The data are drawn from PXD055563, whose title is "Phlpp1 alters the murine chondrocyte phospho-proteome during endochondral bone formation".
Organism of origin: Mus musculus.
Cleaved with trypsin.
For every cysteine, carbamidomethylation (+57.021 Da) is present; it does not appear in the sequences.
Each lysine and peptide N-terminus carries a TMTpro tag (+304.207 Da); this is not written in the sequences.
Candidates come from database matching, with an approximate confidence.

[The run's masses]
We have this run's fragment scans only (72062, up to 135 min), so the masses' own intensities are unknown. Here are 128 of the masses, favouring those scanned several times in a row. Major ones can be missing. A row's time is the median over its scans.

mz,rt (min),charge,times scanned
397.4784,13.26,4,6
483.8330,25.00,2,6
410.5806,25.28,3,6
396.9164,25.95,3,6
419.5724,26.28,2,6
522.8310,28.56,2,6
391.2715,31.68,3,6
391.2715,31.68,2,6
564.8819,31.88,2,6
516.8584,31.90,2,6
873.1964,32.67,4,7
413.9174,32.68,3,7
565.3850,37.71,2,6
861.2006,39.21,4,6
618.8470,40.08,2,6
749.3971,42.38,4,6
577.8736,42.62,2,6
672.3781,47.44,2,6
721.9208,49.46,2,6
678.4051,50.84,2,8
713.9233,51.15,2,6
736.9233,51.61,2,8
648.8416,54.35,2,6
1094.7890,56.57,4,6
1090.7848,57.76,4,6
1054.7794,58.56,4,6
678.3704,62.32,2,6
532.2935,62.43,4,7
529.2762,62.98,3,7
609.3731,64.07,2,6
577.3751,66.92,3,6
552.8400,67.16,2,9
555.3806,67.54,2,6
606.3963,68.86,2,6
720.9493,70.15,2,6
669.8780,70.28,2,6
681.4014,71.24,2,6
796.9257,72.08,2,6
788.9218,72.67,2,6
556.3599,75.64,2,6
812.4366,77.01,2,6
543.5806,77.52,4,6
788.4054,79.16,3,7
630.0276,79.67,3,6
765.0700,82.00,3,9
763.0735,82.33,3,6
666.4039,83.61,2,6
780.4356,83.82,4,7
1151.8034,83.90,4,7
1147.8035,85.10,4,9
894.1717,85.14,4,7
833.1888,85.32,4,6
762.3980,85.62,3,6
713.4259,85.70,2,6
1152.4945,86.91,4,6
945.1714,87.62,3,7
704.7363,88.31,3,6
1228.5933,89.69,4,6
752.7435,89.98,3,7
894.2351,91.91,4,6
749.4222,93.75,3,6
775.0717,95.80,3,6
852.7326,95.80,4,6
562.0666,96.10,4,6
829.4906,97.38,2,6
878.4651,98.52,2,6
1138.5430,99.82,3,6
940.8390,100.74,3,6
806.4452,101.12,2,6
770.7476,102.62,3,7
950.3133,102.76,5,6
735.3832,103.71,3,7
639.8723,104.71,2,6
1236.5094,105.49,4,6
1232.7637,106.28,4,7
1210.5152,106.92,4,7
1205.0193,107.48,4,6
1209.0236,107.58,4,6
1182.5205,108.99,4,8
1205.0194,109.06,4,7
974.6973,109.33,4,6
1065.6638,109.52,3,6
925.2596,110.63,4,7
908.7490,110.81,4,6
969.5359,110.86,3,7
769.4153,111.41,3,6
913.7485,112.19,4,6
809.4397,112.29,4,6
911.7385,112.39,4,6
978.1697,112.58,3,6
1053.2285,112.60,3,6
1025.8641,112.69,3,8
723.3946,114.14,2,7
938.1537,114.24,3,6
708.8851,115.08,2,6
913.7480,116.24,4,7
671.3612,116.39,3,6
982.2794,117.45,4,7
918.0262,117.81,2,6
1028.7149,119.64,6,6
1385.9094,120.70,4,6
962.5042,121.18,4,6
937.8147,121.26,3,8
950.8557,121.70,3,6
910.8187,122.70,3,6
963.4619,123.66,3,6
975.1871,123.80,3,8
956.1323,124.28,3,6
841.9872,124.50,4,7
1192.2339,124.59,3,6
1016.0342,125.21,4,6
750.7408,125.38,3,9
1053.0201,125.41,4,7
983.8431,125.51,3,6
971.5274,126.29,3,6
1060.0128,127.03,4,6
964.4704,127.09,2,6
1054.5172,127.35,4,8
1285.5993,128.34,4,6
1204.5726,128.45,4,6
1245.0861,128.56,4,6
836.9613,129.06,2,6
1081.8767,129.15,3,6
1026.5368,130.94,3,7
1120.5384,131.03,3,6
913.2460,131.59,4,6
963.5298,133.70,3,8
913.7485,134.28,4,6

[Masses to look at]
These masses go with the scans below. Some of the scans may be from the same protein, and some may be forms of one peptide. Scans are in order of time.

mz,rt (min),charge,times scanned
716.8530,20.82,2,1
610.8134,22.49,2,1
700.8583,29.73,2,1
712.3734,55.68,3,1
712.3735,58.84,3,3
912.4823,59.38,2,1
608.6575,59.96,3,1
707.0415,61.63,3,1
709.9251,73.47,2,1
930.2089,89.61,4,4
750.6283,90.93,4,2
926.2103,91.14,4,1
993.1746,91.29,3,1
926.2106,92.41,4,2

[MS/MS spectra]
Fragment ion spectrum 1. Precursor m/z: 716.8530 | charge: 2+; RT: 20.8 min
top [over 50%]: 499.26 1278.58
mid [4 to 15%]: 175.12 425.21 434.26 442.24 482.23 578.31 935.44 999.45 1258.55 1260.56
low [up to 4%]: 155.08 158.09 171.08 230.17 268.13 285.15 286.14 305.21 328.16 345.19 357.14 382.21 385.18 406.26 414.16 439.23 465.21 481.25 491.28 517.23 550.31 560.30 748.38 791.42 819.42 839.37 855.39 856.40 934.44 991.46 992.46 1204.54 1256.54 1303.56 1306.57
Peptide: EGSP[Oxidation]GADGPP[Oxidation]GR (75%)
What each peak is:
155.08: internal-GP
158.09: y1-17
171.08: internal-P[Oxidation]G
175.12: y1
268.13: internal-GPP[Oxidation]
305.21: tag ion
328.16: y3-17
345.19: y3
357.14: internal-P[Oxidation]GAD
406.26: a1
414.16: internal-P[Oxidation]GADG
425.21: y4-17
434.26: b1
442.24: y4
482.23: y5-17
491.28: b2
499.26: y5
550.31: a3
560.30: b3-18
578.31: b3
748.38: b5
791.42: a6
819.42: b6
855.39: y9
934.44: b7
991.46: b8
999.45: y11

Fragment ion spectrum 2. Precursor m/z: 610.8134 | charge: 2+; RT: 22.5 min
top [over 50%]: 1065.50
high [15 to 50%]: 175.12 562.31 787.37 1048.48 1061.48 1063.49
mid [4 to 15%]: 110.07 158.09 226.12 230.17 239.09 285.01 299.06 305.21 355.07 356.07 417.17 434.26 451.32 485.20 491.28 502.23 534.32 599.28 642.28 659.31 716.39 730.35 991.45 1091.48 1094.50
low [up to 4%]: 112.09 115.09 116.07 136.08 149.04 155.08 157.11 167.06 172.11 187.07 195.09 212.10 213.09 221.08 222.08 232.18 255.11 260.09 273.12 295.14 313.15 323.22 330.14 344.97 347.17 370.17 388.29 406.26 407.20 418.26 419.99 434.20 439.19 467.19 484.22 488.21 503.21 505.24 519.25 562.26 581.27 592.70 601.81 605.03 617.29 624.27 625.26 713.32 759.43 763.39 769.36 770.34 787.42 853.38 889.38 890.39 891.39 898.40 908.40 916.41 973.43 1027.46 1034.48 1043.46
Peptide: Q[Deamidated]GAPGASGDR (99%)
What each peak is:
112.09: imm R-17
157.11: y1-18
158.09: y1-17
175.12: y1
226.12: internal-GAP
260.09: internal-SGD
273.12: y2-17
305.21: tag ion
313.15: internal-PGAS
330.14: y3-17
347.17: y3
370.17: internal-PGASG
406.26: a1
417.17: y4-17
434.20: y4
434.26: b1
485.20: internal-PGASGD
488.21: y5-17
491.28: b2
505.24: y5
534.32: a3
562.26: y6
562.31: b3
601.81: precursor-18(2+)
642.28: y7-17
659.31: y7
713.32: y8-17
716.39: b5
730.35: y8
759.43: a6
769.36: y9-18
770.34: y9-17
787.37: y9
787.42: b6

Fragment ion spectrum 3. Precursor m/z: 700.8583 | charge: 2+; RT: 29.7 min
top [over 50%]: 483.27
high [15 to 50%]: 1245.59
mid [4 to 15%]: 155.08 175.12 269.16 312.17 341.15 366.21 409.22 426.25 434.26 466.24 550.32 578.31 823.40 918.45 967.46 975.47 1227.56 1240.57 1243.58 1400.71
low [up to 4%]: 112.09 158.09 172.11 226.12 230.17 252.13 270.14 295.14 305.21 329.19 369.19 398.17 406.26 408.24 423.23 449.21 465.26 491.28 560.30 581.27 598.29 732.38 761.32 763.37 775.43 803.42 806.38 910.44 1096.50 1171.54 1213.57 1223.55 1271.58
Peptide: EGSPGADGPPGR (99%)
What each peak is:
112.09: imm R-17
155.08: internal-PG
158.09: y1-17
175.12: y1
226.12: internal-PGA
252.13: internal-GPP
305.21: tag ion
312.17: y3-17
329.19: y3
341.15: internal-PGAD
398.17: internal-PGADG
406.26: a1
408.24: y4-18
409.22: y4-17
426.25: y4
434.26: b1
466.24: y5-17
483.27: y5
491.28: b2
550.32: a3
560.30: b3-18
578.31: b3
581.27: y6-17
598.29: y6
732.38: b5
775.43: a6
803.42: b6
806.38: y9-17
823.40: y9
910.44: y10
918.45: b7
967.46: y11
975.47: b8
1400.71: precursor

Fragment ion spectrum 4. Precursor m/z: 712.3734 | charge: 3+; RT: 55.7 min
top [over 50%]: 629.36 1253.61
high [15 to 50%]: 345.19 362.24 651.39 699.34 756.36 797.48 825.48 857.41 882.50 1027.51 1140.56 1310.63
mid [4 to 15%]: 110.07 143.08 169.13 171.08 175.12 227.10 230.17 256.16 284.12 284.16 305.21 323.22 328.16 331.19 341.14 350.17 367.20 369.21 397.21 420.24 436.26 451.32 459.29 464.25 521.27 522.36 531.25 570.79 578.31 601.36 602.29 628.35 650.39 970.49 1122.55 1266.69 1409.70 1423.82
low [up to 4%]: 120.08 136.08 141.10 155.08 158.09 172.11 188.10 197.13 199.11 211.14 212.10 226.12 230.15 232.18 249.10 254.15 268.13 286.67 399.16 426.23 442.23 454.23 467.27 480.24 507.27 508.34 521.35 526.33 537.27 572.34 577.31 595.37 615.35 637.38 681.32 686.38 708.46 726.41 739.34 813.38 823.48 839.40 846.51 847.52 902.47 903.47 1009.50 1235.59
Peptide: GPP[Oxidation]GPVGP[Oxidation]P[Oxidation]GLTGPAGEP[Oxidation]GR (75%)
What each peak is:
143.08: internal-P[Oxidation]G-28
155.08: internal-GP
158.09: y1-17
169.13: internal-PV-28
171.08: internal-P[Oxidation]G
175.12: y1
197.13: internal-PV
199.11: internal-P[Oxidation]P[Oxidation]-28
226.12: internal-GPA
227.10: internal-P[Oxidation]P[Oxidation]
254.15: internal-GPV
268.13: internal-PP[Oxidation]G
284.12: internal-GP[Oxidation]P[Oxidation]
305.21: tag ion
328.16: y3-17
341.14: internal-GP[Oxidation]P[Oxidation]G
345.19: y3
350.17: y7(2+)
362.24: b1
367.20: internal-P[Oxidation]GPV
369.21: internal-LTGP
397.21: internal-P[Oxidation]P[Oxidation]GL
442.23: internal-P[Oxidation]GLTG
459.29: b2
464.25: internal-PP[Oxidation]GPV
480.24: internal-PVGP[Oxidation]P[Oxidation]
521.27: internal-PP[Oxidation]GPVG
531.25: y5
537.27: internal-P[Oxidation]GPVGP[Oxidation]
570.79: y12(2+)
572.34: b3
601.36: a4
602.29: y6
629.36: b4
699.34: y7
726.41: b5
739.34: y8-17
756.36: y8
797.48: a6
825.48: b6
839.40: y9-18
857.41: y9
882.50: b7
970.49: y10
1009.50: y11-18
1027.51: y11
1122.55: y12-18
1140.56: y12
1235.59: y13-18
1253.61: y13
1310.63: y14
1409.70: y15

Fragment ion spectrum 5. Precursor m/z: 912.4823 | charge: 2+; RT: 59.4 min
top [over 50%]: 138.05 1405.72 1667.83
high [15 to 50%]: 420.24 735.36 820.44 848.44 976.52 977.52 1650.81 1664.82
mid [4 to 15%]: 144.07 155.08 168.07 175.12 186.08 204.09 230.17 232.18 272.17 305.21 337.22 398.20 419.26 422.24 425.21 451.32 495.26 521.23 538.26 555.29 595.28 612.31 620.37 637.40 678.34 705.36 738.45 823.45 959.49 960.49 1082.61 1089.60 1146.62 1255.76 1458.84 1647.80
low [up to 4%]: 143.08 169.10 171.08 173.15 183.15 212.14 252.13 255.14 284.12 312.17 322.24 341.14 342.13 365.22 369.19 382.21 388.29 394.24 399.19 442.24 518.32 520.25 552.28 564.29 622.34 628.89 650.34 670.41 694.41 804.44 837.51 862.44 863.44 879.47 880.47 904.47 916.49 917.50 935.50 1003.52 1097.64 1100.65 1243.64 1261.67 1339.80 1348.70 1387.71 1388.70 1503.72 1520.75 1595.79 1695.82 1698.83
Peptide: DGSNGIPGPIGP[Oxidation]P[Oxidation]GPR (75%)
What each peak is:
175.12: y1
252.13: internal-PGP
255.14: y2-17
272.17: y2
284.12: internal-GP[Oxidation]P[Oxidation]
305.21: tag ion
312.17: y3-17
341.14: internal-GP[Oxidation]P[Oxidation]G
365.22: internal-IPGP
382.21: internal-NGIP
420.24: b1
422.24: internal-PGPIG
425.21: y4-17
442.24: y4
538.26: y5-17
555.29: y5
564.29: b3
595.28: y6-17
612.31: y6
650.34: a4
678.34: b4
735.36: b5
820.44: a6
848.44: b6
862.44: y9-17
863.44: y9-17 iso1
879.47: y9
959.49: y10-17
976.52: y10
1089.60: y11
1146.62: y12
1243.64: y13-17

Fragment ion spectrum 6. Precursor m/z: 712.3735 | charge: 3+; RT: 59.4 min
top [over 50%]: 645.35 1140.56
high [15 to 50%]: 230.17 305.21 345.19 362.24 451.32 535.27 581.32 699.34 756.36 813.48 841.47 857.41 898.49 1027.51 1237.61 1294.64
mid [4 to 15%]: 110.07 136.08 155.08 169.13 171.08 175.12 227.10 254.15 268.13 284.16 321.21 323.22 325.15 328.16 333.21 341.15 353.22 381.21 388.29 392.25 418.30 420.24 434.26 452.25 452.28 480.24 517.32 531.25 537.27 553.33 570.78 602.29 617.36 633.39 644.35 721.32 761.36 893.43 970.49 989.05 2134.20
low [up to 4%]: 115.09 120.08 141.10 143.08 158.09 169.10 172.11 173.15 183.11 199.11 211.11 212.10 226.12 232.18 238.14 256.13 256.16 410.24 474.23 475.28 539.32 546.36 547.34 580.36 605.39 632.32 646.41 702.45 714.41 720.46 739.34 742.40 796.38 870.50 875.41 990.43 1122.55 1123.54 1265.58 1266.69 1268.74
Peptide: GP[Oxidation]P[Oxidation]GPVGPP[Oxidation]GLTGPAGEP[Oxidation]GR (75%)
What each peak is:
141.10: internal-PA-28
143.08: internal-P[Oxidation]G-28
155.08: internal-GP
158.09: y1-17
169.10: internal-PA
171.08: internal-P[Oxidation]G
175.12: y1
183.11: internal-PP[Oxidation]-28
199.11: internal-P[Oxidation]P[Oxidation]-28
211.11: internal-PP[Oxidation]
226.12: internal-GPA
227.10: internal-P[Oxidation]P[Oxidation]
256.13: internal-TGP
268.13: internal-P[Oxidation]GP
305.21: tag ion
325.15: internal-GPP[Oxidation]G
328.16: y3-17
345.19: y3
362.24: b1
381.21: internal-PP[Oxidation]GL
474.23: y4
475.28: b2
480.24: internal-P[Oxidation]P[Oxidation]GPV
531.25: y5
537.27: internal-P[Oxidation]P[Oxidation]GPVG
570.78: y12(2+)
602.29: y6
617.36: a4
645.35: b4
699.34: y7
714.41: a5
739.34: y8-17
742.40: b5
756.36: y8
813.48: a6
841.47: b6
857.41: y9
870.50: a7
898.49: b7
970.49: y10
1027.51: y11
1122.55: y12-18
1123.54: y12-17
1140.56: y12
1237.61: y13
1294.64: y14

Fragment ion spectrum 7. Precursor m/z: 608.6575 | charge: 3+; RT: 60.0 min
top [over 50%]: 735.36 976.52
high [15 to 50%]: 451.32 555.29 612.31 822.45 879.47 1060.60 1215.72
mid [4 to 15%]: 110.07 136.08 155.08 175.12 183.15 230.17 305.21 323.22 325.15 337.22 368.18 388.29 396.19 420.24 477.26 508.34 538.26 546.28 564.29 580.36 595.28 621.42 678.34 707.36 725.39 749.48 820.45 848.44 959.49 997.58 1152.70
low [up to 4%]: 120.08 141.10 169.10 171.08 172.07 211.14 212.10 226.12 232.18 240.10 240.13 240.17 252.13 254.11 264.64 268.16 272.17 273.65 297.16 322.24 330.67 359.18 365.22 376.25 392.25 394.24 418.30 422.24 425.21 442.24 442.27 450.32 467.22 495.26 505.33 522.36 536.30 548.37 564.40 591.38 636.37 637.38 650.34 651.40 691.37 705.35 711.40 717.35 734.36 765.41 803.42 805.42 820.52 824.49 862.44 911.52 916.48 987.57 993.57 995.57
Peptide: DGSNGIPGPIGP[Oxidation]P[Oxidation]GPR (75%)
What each peak is:
155.08: internal-PG
171.08: internal-GP[Oxidation]
172.07: internal-NG
175.12: y1
183.15: internal-IP-28
211.14: internal-IP
252.13: internal-PGP
268.16: internal-GIP
272.17: y2
305.21: tag ion
365.22: internal-IPGP
392.25: a1
420.24: b1
422.24: internal-PGPIG
425.21: y4-17
442.24: y4
477.26: b2
536.30: a3
538.26: y5-17
546.28: b3-18
555.29: y5
564.29: b3
595.28: y6-17
612.31: y6
650.34: a4
678.34: b4
707.36: a5
717.35: b5-18
725.39: y7
735.36: b5
805.42: y8-17
820.45: a6
822.45: y8
848.44: b6
862.44: y9-17
879.47: y9
959.49: y10-17
976.52: y10

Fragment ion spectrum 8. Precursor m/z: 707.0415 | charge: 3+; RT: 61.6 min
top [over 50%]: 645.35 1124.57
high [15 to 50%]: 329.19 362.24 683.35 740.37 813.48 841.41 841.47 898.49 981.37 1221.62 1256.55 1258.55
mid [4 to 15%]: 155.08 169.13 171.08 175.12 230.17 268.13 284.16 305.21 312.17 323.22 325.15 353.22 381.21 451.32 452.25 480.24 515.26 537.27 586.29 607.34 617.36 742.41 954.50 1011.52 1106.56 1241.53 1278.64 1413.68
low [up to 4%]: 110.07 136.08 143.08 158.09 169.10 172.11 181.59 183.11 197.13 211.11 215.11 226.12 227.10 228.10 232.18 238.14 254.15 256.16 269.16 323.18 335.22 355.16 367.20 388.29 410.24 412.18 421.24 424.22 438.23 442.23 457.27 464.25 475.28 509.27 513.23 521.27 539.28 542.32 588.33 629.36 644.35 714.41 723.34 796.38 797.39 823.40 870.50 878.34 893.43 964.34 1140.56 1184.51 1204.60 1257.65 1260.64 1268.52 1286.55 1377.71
Peptide: GP[Oxidation]P[Oxidation]GPVGPP[Oxidation]GLTGPAGEPGR (90%)
What each peak is:
143.08: internal-P[Oxidation]G-28
155.08: internal-GP
158.09: y1-17
169.10: internal-PA
169.13: internal-PV-28
171.08: internal-P[Oxidation]G
175.12: y1
183.11: internal-PP[Oxidation]-28
197.13: internal-PV
211.11: internal-PP[Oxidation]
215.11: y2-17
226.12: internal-GPA
227.10: internal-P[Oxidation]P[Oxidation]
254.15: internal-GPV
268.13: internal-P[Oxidation]GP
284.16: internal-P[Oxidation]GL
305.21: tag ion
312.17: y3-17
325.15: internal-GPP[Oxidation]G
329.19: y3
355.16: internal-PAGE
362.24: b1
367.20: internal-P[Oxidation]GPV
381.21: internal-PP[Oxidation]GL
424.22: internal-P[Oxidation]GPVG
442.23: internal-P[Oxidation]GLTG
457.27: b2-18
464.25: internal-PVGPP[Oxidation]
475.28: b2
480.24: internal-P[Oxidation]P[Oxidation]GPV
515.26: y5
521.27: internal-P[Oxidation]GPVGP
537.27: internal-P[Oxidation]P[Oxidation]GPVG
539.28: internal-PP[Oxidation]GLTG
586.29: y6
588.33: b3
617.36: a4
645.35: b4
683.35: y7
714.41: a5
723.34: y8-17
740.37: y8
742.41: b5
813.48: a6
823.40: y9-18
841.41: y9
841.47: b6
870.50: a7
898.49: b7
954.50: y10
1011.52: y11
1106.56: y12-18
1124.57: y12
1204.60: y13-17
1221.62: y13
1260.64: y14-18
1278.64: y14
1377.71: y15

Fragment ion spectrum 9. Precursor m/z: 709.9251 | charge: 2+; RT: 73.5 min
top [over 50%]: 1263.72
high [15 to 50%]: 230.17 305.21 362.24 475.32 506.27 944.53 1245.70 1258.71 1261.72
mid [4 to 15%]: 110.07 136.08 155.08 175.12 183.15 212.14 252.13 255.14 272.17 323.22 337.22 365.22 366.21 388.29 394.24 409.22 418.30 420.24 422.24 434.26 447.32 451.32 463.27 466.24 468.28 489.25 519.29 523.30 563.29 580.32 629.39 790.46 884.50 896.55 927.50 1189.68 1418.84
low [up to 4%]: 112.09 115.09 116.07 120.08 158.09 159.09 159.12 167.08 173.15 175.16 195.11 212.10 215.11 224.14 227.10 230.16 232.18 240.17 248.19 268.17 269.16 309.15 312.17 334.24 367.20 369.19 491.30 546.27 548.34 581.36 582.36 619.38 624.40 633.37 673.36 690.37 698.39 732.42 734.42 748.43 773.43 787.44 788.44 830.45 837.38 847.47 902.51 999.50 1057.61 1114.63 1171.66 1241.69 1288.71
Peptide: GIPGPIGPPGPR (50%); else GLPGPIGPPGPR (50%)
Leucine and isoleucine cannot be told apart here.
What each peak is under the best match:
112.09: imm R-17
158.09: y1-17
175.12: y1
252.13: internal-PGP
255.14: y2-17
268.17: internal-IPG
272.17: y2
305.21: tag ion
309.15: internal-GPPG
312.17: y3-17
334.24: a1
362.24: b1
365.22: internal-IPGP
409.22: y4-17
422.24: internal-PGPIG
447.32: a2
475.32: b2
506.27: y5-17
519.29: internal-PGPIGP
523.30: y5
563.29: y6-17
580.32: y6
629.39: b4
773.43: y8-17
790.46: y8
830.45: y9-17
847.47: y9
896.55: b7
927.50: y10-17
944.53: y10
1057.61: y11
1418.84: precursor

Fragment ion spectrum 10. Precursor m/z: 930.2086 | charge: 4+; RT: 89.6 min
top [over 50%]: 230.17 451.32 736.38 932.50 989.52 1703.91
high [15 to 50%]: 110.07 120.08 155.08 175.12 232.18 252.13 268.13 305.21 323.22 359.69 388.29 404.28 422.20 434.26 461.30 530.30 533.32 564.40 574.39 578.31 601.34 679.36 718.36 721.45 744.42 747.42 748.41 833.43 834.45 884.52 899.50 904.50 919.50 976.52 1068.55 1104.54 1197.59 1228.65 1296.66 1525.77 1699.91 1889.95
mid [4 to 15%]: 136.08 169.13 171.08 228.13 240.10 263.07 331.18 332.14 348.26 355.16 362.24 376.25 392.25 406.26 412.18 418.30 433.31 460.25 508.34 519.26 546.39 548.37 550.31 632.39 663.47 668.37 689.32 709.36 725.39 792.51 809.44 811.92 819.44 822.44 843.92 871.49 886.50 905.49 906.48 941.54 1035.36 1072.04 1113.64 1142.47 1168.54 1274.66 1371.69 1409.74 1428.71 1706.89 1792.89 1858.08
Peptide: unknown

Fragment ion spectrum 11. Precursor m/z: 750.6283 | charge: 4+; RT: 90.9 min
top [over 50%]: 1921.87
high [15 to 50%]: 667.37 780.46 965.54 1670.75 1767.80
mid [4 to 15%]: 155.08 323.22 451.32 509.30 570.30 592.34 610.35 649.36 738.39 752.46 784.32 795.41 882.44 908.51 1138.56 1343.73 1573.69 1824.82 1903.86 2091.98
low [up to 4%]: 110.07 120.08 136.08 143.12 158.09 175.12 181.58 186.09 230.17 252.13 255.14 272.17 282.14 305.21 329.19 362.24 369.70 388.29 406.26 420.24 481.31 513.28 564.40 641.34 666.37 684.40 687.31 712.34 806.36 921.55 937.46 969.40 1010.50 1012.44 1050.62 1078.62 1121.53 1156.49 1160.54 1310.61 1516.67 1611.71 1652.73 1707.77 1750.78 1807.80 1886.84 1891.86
Peptide: GFTGLQGLPGPPGPSGDQGASGPAGPSGPR plus a sodium ion in place of a proton (+21.982 Da), site not determined (90%)
What each peak is:
120.08: imm F
155.08: internal-PG
158.09: y1-17
175.12: y1
186.09: internal-QG
252.13: internal-PGP
255.14: y2-17
272.17: y2
305.21: tag ion
329.19: y3
362.24: b1
369.70: y8(2+)
481.31: a2
509.30: b2
513.28: y5
570.30: y6
592.34: b3-18
610.35: b3
641.34: y7
649.36: b4-18
667.37: b4
738.39: y8
752.46: a5
780.46: b5
795.41: y9
882.44: y10
908.51: b6
965.54: b7
1010.50: y12
1050.62: a8
1078.62: b8
1121.53: y13-17
1138.56: y13
1516.67: y17
1573.69: y18
1652.73: y19-18
1670.75: y19
1750.78: y20-17
1767.80: y20
1807.80: y21-17
1824.82: y21
1903.86: y22-18
1921.87: y22
2091.98: y24

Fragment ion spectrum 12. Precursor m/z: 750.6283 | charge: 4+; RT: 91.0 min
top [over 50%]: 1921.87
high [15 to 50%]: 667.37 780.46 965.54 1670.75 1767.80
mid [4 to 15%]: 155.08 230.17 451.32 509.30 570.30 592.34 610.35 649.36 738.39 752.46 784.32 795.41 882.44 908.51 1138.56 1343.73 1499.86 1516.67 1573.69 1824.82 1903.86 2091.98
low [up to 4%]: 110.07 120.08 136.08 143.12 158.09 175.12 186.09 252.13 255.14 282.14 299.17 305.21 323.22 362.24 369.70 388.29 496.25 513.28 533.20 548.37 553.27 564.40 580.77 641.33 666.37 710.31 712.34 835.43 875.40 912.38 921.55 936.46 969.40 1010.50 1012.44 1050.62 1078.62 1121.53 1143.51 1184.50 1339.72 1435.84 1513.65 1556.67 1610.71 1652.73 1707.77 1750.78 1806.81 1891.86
The same precursor as scan 11 and at about the same time. Shared peaks include scan 11's y13, y17, y18, y19, y20, y21, y22 and y24.
Peptide: GFTGLQGLPGPPGPSGDQGASGPAGPSGPR + a sodium ion in place of a proton (+21.982 Da) (site open) (90%)
What each peak is:
120.08: imm F
155.08: internal-PG
158.09: y1-17
175.12: y1
186.09: internal-QG
252.13: internal-PGP
255.14: y2-17
299.17: internal-GLQ
305.21: tag ion
362.24: b1
369.70: y8(2+)
496.25: y5-17
509.30: b2
513.28: y5
533.20: internal-PGPSGD[Cation:Na]
553.27: y6-17
570.30: y6
592.34: b3-18
610.35: b3
641.33: y7
649.36: b4-18
667.37: b4
710.31: y16(2+)
738.39: y8
752.46: a5
780.46: b5
795.41: y9
875.40: y20-18(2+)
882.44: y10
908.51: b6
936.46: y11-17
965.54: b7
1010.50: y12
1050.62: a8
1078.62: b8
1121.53: y13-17
1138.56: y13
1516.67: y17
1556.67: y18-17
1573.69: y18
1652.73: y19-18
1670.75: y19
1750.78: y20-17
1767.80: y20
1806.81: y21-18
1824.82: y21
1903.86: y22-18
1921.87: y22
2091.98: y24

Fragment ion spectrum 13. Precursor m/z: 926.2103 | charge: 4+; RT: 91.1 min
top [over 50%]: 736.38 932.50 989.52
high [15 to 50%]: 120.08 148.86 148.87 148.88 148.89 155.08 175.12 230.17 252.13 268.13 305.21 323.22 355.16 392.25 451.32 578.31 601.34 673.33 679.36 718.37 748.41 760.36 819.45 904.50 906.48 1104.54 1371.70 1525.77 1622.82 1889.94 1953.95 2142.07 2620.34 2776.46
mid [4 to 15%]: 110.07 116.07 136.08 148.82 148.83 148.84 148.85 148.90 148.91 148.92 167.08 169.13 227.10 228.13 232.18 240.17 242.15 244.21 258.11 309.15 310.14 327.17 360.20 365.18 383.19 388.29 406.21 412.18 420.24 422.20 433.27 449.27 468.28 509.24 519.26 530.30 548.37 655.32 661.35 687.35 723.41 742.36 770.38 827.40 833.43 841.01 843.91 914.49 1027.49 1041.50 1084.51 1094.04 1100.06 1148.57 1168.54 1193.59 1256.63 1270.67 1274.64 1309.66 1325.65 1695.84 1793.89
Peptide: SGETGPVGPP[Oxidation]GSPGPPGP[Oxidation]PGPPGP[Oxidation]GIDMSAFAGLGQR (10%); else SGETGPVGP[Oxidation]PGSPGPPGPP[Oxidation]GPPGP[Oxidation]GIDMSAFAGLGQR (10%); else SGETGPVGP[Oxidation]PGSP[Oxidation]GPPGPPGPPGP[Oxidation]GIDMSAFAGLGQR (10%); else SGETGPVGP[Oxidation]PGSPGPP[Oxidation]GPPGPPGP[Oxidation]GIDMSAFAGLGQR (5%)
Localization is not certain.
What each peak is under the best match:
120.08: imm F
175.12: y1
228.13: internal-GLG
242.15: internal-AGL
252.13: internal-PGP
258.11: internal-P[Oxidation]GS
268.13: internal-GPP[Oxidation]
305.21: tag ion
309.15: internal-GPPG
355.16: internal-PP[Oxidation]GS
360.20: y3
365.18: internal-PPGP[Oxidation]
392.25: b1
406.21: internal-PGPPG
412.18: internal-P[Oxidation]GSPG
422.20: internal-PGP[Oxidation]PG
449.27: b2
509.24: internal-PP[Oxidation]GSPG
519.26: internal-PGPPGP[Oxidation]
530.30: y5
578.31: b3
601.34: y6
661.35: b4-18
679.36: b4
736.38: b5
748.41: y7
819.45: y8
833.43: b6
843.91: y17(2+)
904.50: a7
906.48: y9
914.49: b7-18
932.50: b7
989.52: b8
1094.04: y23-18(2+)
1325.65: b12-18
1953.95: y20

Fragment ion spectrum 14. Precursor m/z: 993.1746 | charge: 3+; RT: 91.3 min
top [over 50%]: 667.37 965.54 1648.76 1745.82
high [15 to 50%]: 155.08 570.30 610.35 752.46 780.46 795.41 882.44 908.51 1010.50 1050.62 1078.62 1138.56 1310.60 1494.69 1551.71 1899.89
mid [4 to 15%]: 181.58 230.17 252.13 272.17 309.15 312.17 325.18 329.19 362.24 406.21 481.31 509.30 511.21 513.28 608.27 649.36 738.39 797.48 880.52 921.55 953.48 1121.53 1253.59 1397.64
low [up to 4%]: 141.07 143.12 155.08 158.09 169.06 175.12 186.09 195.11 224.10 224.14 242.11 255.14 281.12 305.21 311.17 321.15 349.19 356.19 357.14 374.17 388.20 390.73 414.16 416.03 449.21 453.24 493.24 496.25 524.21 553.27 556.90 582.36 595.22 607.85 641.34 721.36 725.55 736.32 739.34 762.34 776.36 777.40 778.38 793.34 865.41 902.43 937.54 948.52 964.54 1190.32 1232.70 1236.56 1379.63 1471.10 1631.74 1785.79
Against scan 11, this peptide measures about 21.98 Da lighter. Recurring here: scan 11's y5, y6, y7, y8, y9, y10, y12 and y13. Moved by the same mass: scan 11's y17 to 1494.69, y18 to 1551.71, y19 to 1648.76, y20 to 1745.82, y22 to 1899.89.
Peptide: GFTGLQGLPGPPGPSGDQGASGPAGPSGPR (99%)
What each peak is:
155.08: internal-PG
158.09: y1-17
175.12: y1
186.09: internal-QG
195.11: internal-PP
224.10: internal-GPS-18
242.11: internal-GPS
252.13: internal-PGP
255.14: y2-17
272.17: y2
305.21: tag ion
309.15: internal-GPPG
312.17: y3-17
325.18: internal-GLPG
329.19: y3
349.19: internal-PGPP
356.19: internal-GLQG
357.14: internal-PSGD
362.24: b1
406.21: internal-PGPPG
481.31: a2
493.24: internal-PPGPSG
496.25: y5-17
509.30: b2
511.21: internal-PGPSGD
513.28: y5
553.27: y6-17
570.30: y6
582.36: a3
610.35: b3
641.34: y7
649.36: b4-18
667.37: b4
721.36: y8-17
738.39: y8
739.34: y17-17(2+)
752.46: a5
776.36: y18(2+)
777.40: y9-18
778.38: y9-17
780.46: b5
795.41: y9
865.41: y10-17
880.52: a6
882.44: y10
908.51: b6
937.54: a7
953.48: y11
965.54: b7
1010.50: y12
1050.62: a8
1078.62: b8
1121.53: y13-17
1138.56: y13
1232.70: b10
1236.56: y14-17
1253.59: y14
1310.60: y15
1379.63: y16-18
1397.64: y16
1494.69: y17
1551.71: y18
1631.74: y19-17
1648.76: y19
1745.82: y20
1899.89: y22

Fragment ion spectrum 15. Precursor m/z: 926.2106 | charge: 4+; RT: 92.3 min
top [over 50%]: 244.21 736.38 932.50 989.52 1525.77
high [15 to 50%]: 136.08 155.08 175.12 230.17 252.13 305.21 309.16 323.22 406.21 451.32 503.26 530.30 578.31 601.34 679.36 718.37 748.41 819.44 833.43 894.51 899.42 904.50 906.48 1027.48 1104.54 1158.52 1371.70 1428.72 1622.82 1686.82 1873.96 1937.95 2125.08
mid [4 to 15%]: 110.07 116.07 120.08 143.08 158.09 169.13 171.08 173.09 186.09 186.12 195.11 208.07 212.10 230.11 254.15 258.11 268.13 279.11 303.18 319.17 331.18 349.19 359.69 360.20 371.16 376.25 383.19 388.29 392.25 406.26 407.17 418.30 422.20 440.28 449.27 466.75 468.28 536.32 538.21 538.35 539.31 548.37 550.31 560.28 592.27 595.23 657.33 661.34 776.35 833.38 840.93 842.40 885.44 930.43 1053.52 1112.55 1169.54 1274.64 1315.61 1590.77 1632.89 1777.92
Peptide: SGETGPVGPP[Oxidation]GSP[Oxidation]GPPGPPGPPGPGIDM[Oxidation]SAFAGLGQR (25%); else SGETGPVGPP[Oxidation]GSPGPP[Oxidation]GPPGPPGPGIDM[Oxidation]SAFAGLGQR (20%); else SGETGPVGPP[Oxidation]GSPGPPGPP[Oxidation]GPPGPGIDM[Oxidation]SAFAGLGQR (15%)
Localization is not certain.
What each peak is under the best match:
120.08: imm F
158.09: y1-17
175.12: y1
212.10: internal-GPG
252.13: internal-GPP
258.11: internal-P[Oxidation]GS
268.13: internal-GPP[Oxidation]
303.18: y2
305.21: tag ion
309.16: internal-GPPG
349.19: internal-PPGP
360.20: y3
371.16: internal-P[Oxidation]GSP[Oxidation]
383.19: internal-PGID
392.25: b1
406.21: internal-PGPPG
422.20: internal-P[Oxidation]GPPG
449.27: b2
503.26: internal-PPGPPG
530.30: y5
550.31: a3
578.31: b3
601.34: y6
661.34: b4-18
679.36: b4
736.38: b5
748.41: y7
819.44: y8
833.43: b6
904.50: a7
906.48: y9
932.50: b7
989.52: b8
1053.52: y10
1104.54: y11-64
1274.64: y13-64
1371.70: y14-64
1428.72: y15-64
1525.77: y16-64
1622.82: y17-64
1686.82: y17
1873.96: y20-64
1937.95: y20
2125.08: y23-64

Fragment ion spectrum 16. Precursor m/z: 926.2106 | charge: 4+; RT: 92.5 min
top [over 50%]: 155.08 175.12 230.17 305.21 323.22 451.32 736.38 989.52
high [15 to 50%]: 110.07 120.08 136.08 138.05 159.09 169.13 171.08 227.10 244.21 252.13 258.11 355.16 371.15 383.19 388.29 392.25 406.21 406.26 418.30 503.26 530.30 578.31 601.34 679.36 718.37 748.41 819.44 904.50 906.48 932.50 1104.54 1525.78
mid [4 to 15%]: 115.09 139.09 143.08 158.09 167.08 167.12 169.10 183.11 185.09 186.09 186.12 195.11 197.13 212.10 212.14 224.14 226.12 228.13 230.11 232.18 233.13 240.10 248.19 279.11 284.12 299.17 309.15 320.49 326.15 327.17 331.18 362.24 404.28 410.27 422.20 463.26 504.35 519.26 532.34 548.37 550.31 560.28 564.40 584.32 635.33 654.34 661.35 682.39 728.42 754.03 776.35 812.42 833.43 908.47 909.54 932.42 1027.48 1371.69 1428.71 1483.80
Peptide: SGETGPVGPP[Oxidation]GSP[Oxidation]GPPGPPGPPGP[Oxidation]GIDMSAFAGLGQR (10%); else SGETGPVGPP[Oxidation]GSPGPPGPPGPP[Oxidation]GP[Oxidation]GIDMSAFAGLGQR (5%); else SGETGPVGPP[Oxidation]GSPGPP[Oxidation]GPPGPPGP[Oxidation]GIDMSAFAGLGQR (5%); else SGETGPVGPP[Oxidation]GSPGPPGPP[Oxidation]GPPGP[Oxidation]GIDMSAFAGLGQR (5%)
Localization is not certain.
What each peak is under the best match:
120.08: imm F
158.09: y1-17
175.12: y1
228.13: internal-GLG
240.10: internal-P[Oxidation]GS-18
252.13: internal-GPP
258.11: internal-P[Oxidation]GS
299.17: internal-LGQ
305.21: tag ion
309.15: internal-GPPG
355.16: internal-PP[Oxidation]GS
371.15: internal-P[Oxidation]GSP[Oxidation]
392.25: b1
406.21: internal-PGPPG
422.20: internal-P[Oxidation]GPPG
503.26: internal-PPGPPG
519.26: internal-P[Oxidation]GPPGP
530.30: y5
550.31: a3
578.31: b3
584.32: y6-17
601.34: y6
661.35: b4-18
679.36: b4
736.38: b5
748.41: y7
819.44: y8
833.43: b6
904.50: a7
906.48: y9
932.50: b7
989.52: b8

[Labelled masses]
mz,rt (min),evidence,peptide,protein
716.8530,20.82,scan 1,EGSP[Oxidation]GADGPP[Oxidation]GR (uncertain),"Col2a1, if the peptide is right"
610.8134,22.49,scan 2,Q[Deamidated]GAPGASGDR,Col2a1
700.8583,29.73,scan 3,EGSPGADGPPGR,Col2a1
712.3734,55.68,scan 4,GPP[Oxidation]GPVGP[Oxidation]P[Oxidation]GLTGPAGEP[Oxidation]GR (uncertain),"Col2a1, if the peptide is right"
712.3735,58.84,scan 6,GP[Oxidation]P[Oxidation]GPVGPP[Oxidation]GLTGPAGEP[Oxidation]GR (uncertain),"Col2a1, if the peptide is right"
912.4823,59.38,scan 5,DGSNGIPGPIGP[Oxidation]P[Oxidation]GPR (uncertain),"Col2a1, if the peptide is right"
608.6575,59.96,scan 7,DGSNGIPGPIGP[Oxidation]P[Oxidation]GPR (uncertain),"Col2a1, if the peptide is right"
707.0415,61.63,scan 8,GP[Oxidation]P[Oxidation]GPVGPP[Oxidation]GLTGPAGEPGR,Col2a1
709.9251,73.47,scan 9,GIPGPIGPPGPR (I or L uncertain),Col2a1 (or a close relative)
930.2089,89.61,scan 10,not assigned,-
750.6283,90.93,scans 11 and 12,GFTGLQGLPGPPGPSGDQGASGPAGPSGPR with a sodium ion in place of a proton (+21.982 Da) (unlocalised),Col2a1
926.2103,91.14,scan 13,SGETGPVGPP[Oxidation]GSPGPPGP[Oxidation]PGPPGP[Oxidation]GIDMSAFAGLGQR (only a guess),"Col2a1, if the peptide is right"
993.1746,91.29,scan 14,GFTGLQGLPGPPGPSGDQGASGPAGPSGPR,Col2a1
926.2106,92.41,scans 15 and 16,SGETGPVGPP[Oxidation]GSP[Oxidation]GPPGPPGPPGPGIDM[Oxidation]SAFAGLGQR (only a guess),"Col2a1, if the peptide is right"

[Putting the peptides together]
- Scans 2, 3, 8, 9, 11, 12 and 14: 5 peptides of Collagen alpha-1(II) chain (Col2a1, P28481). These scans cover residues 1007-1048, 1134-1163 and 1179-1190 of its 1487 residues. 1 of the peptides could also come from a close relative. Scans 1, 4, 5, 6, 7, 13, 15 and 16 may belong here too.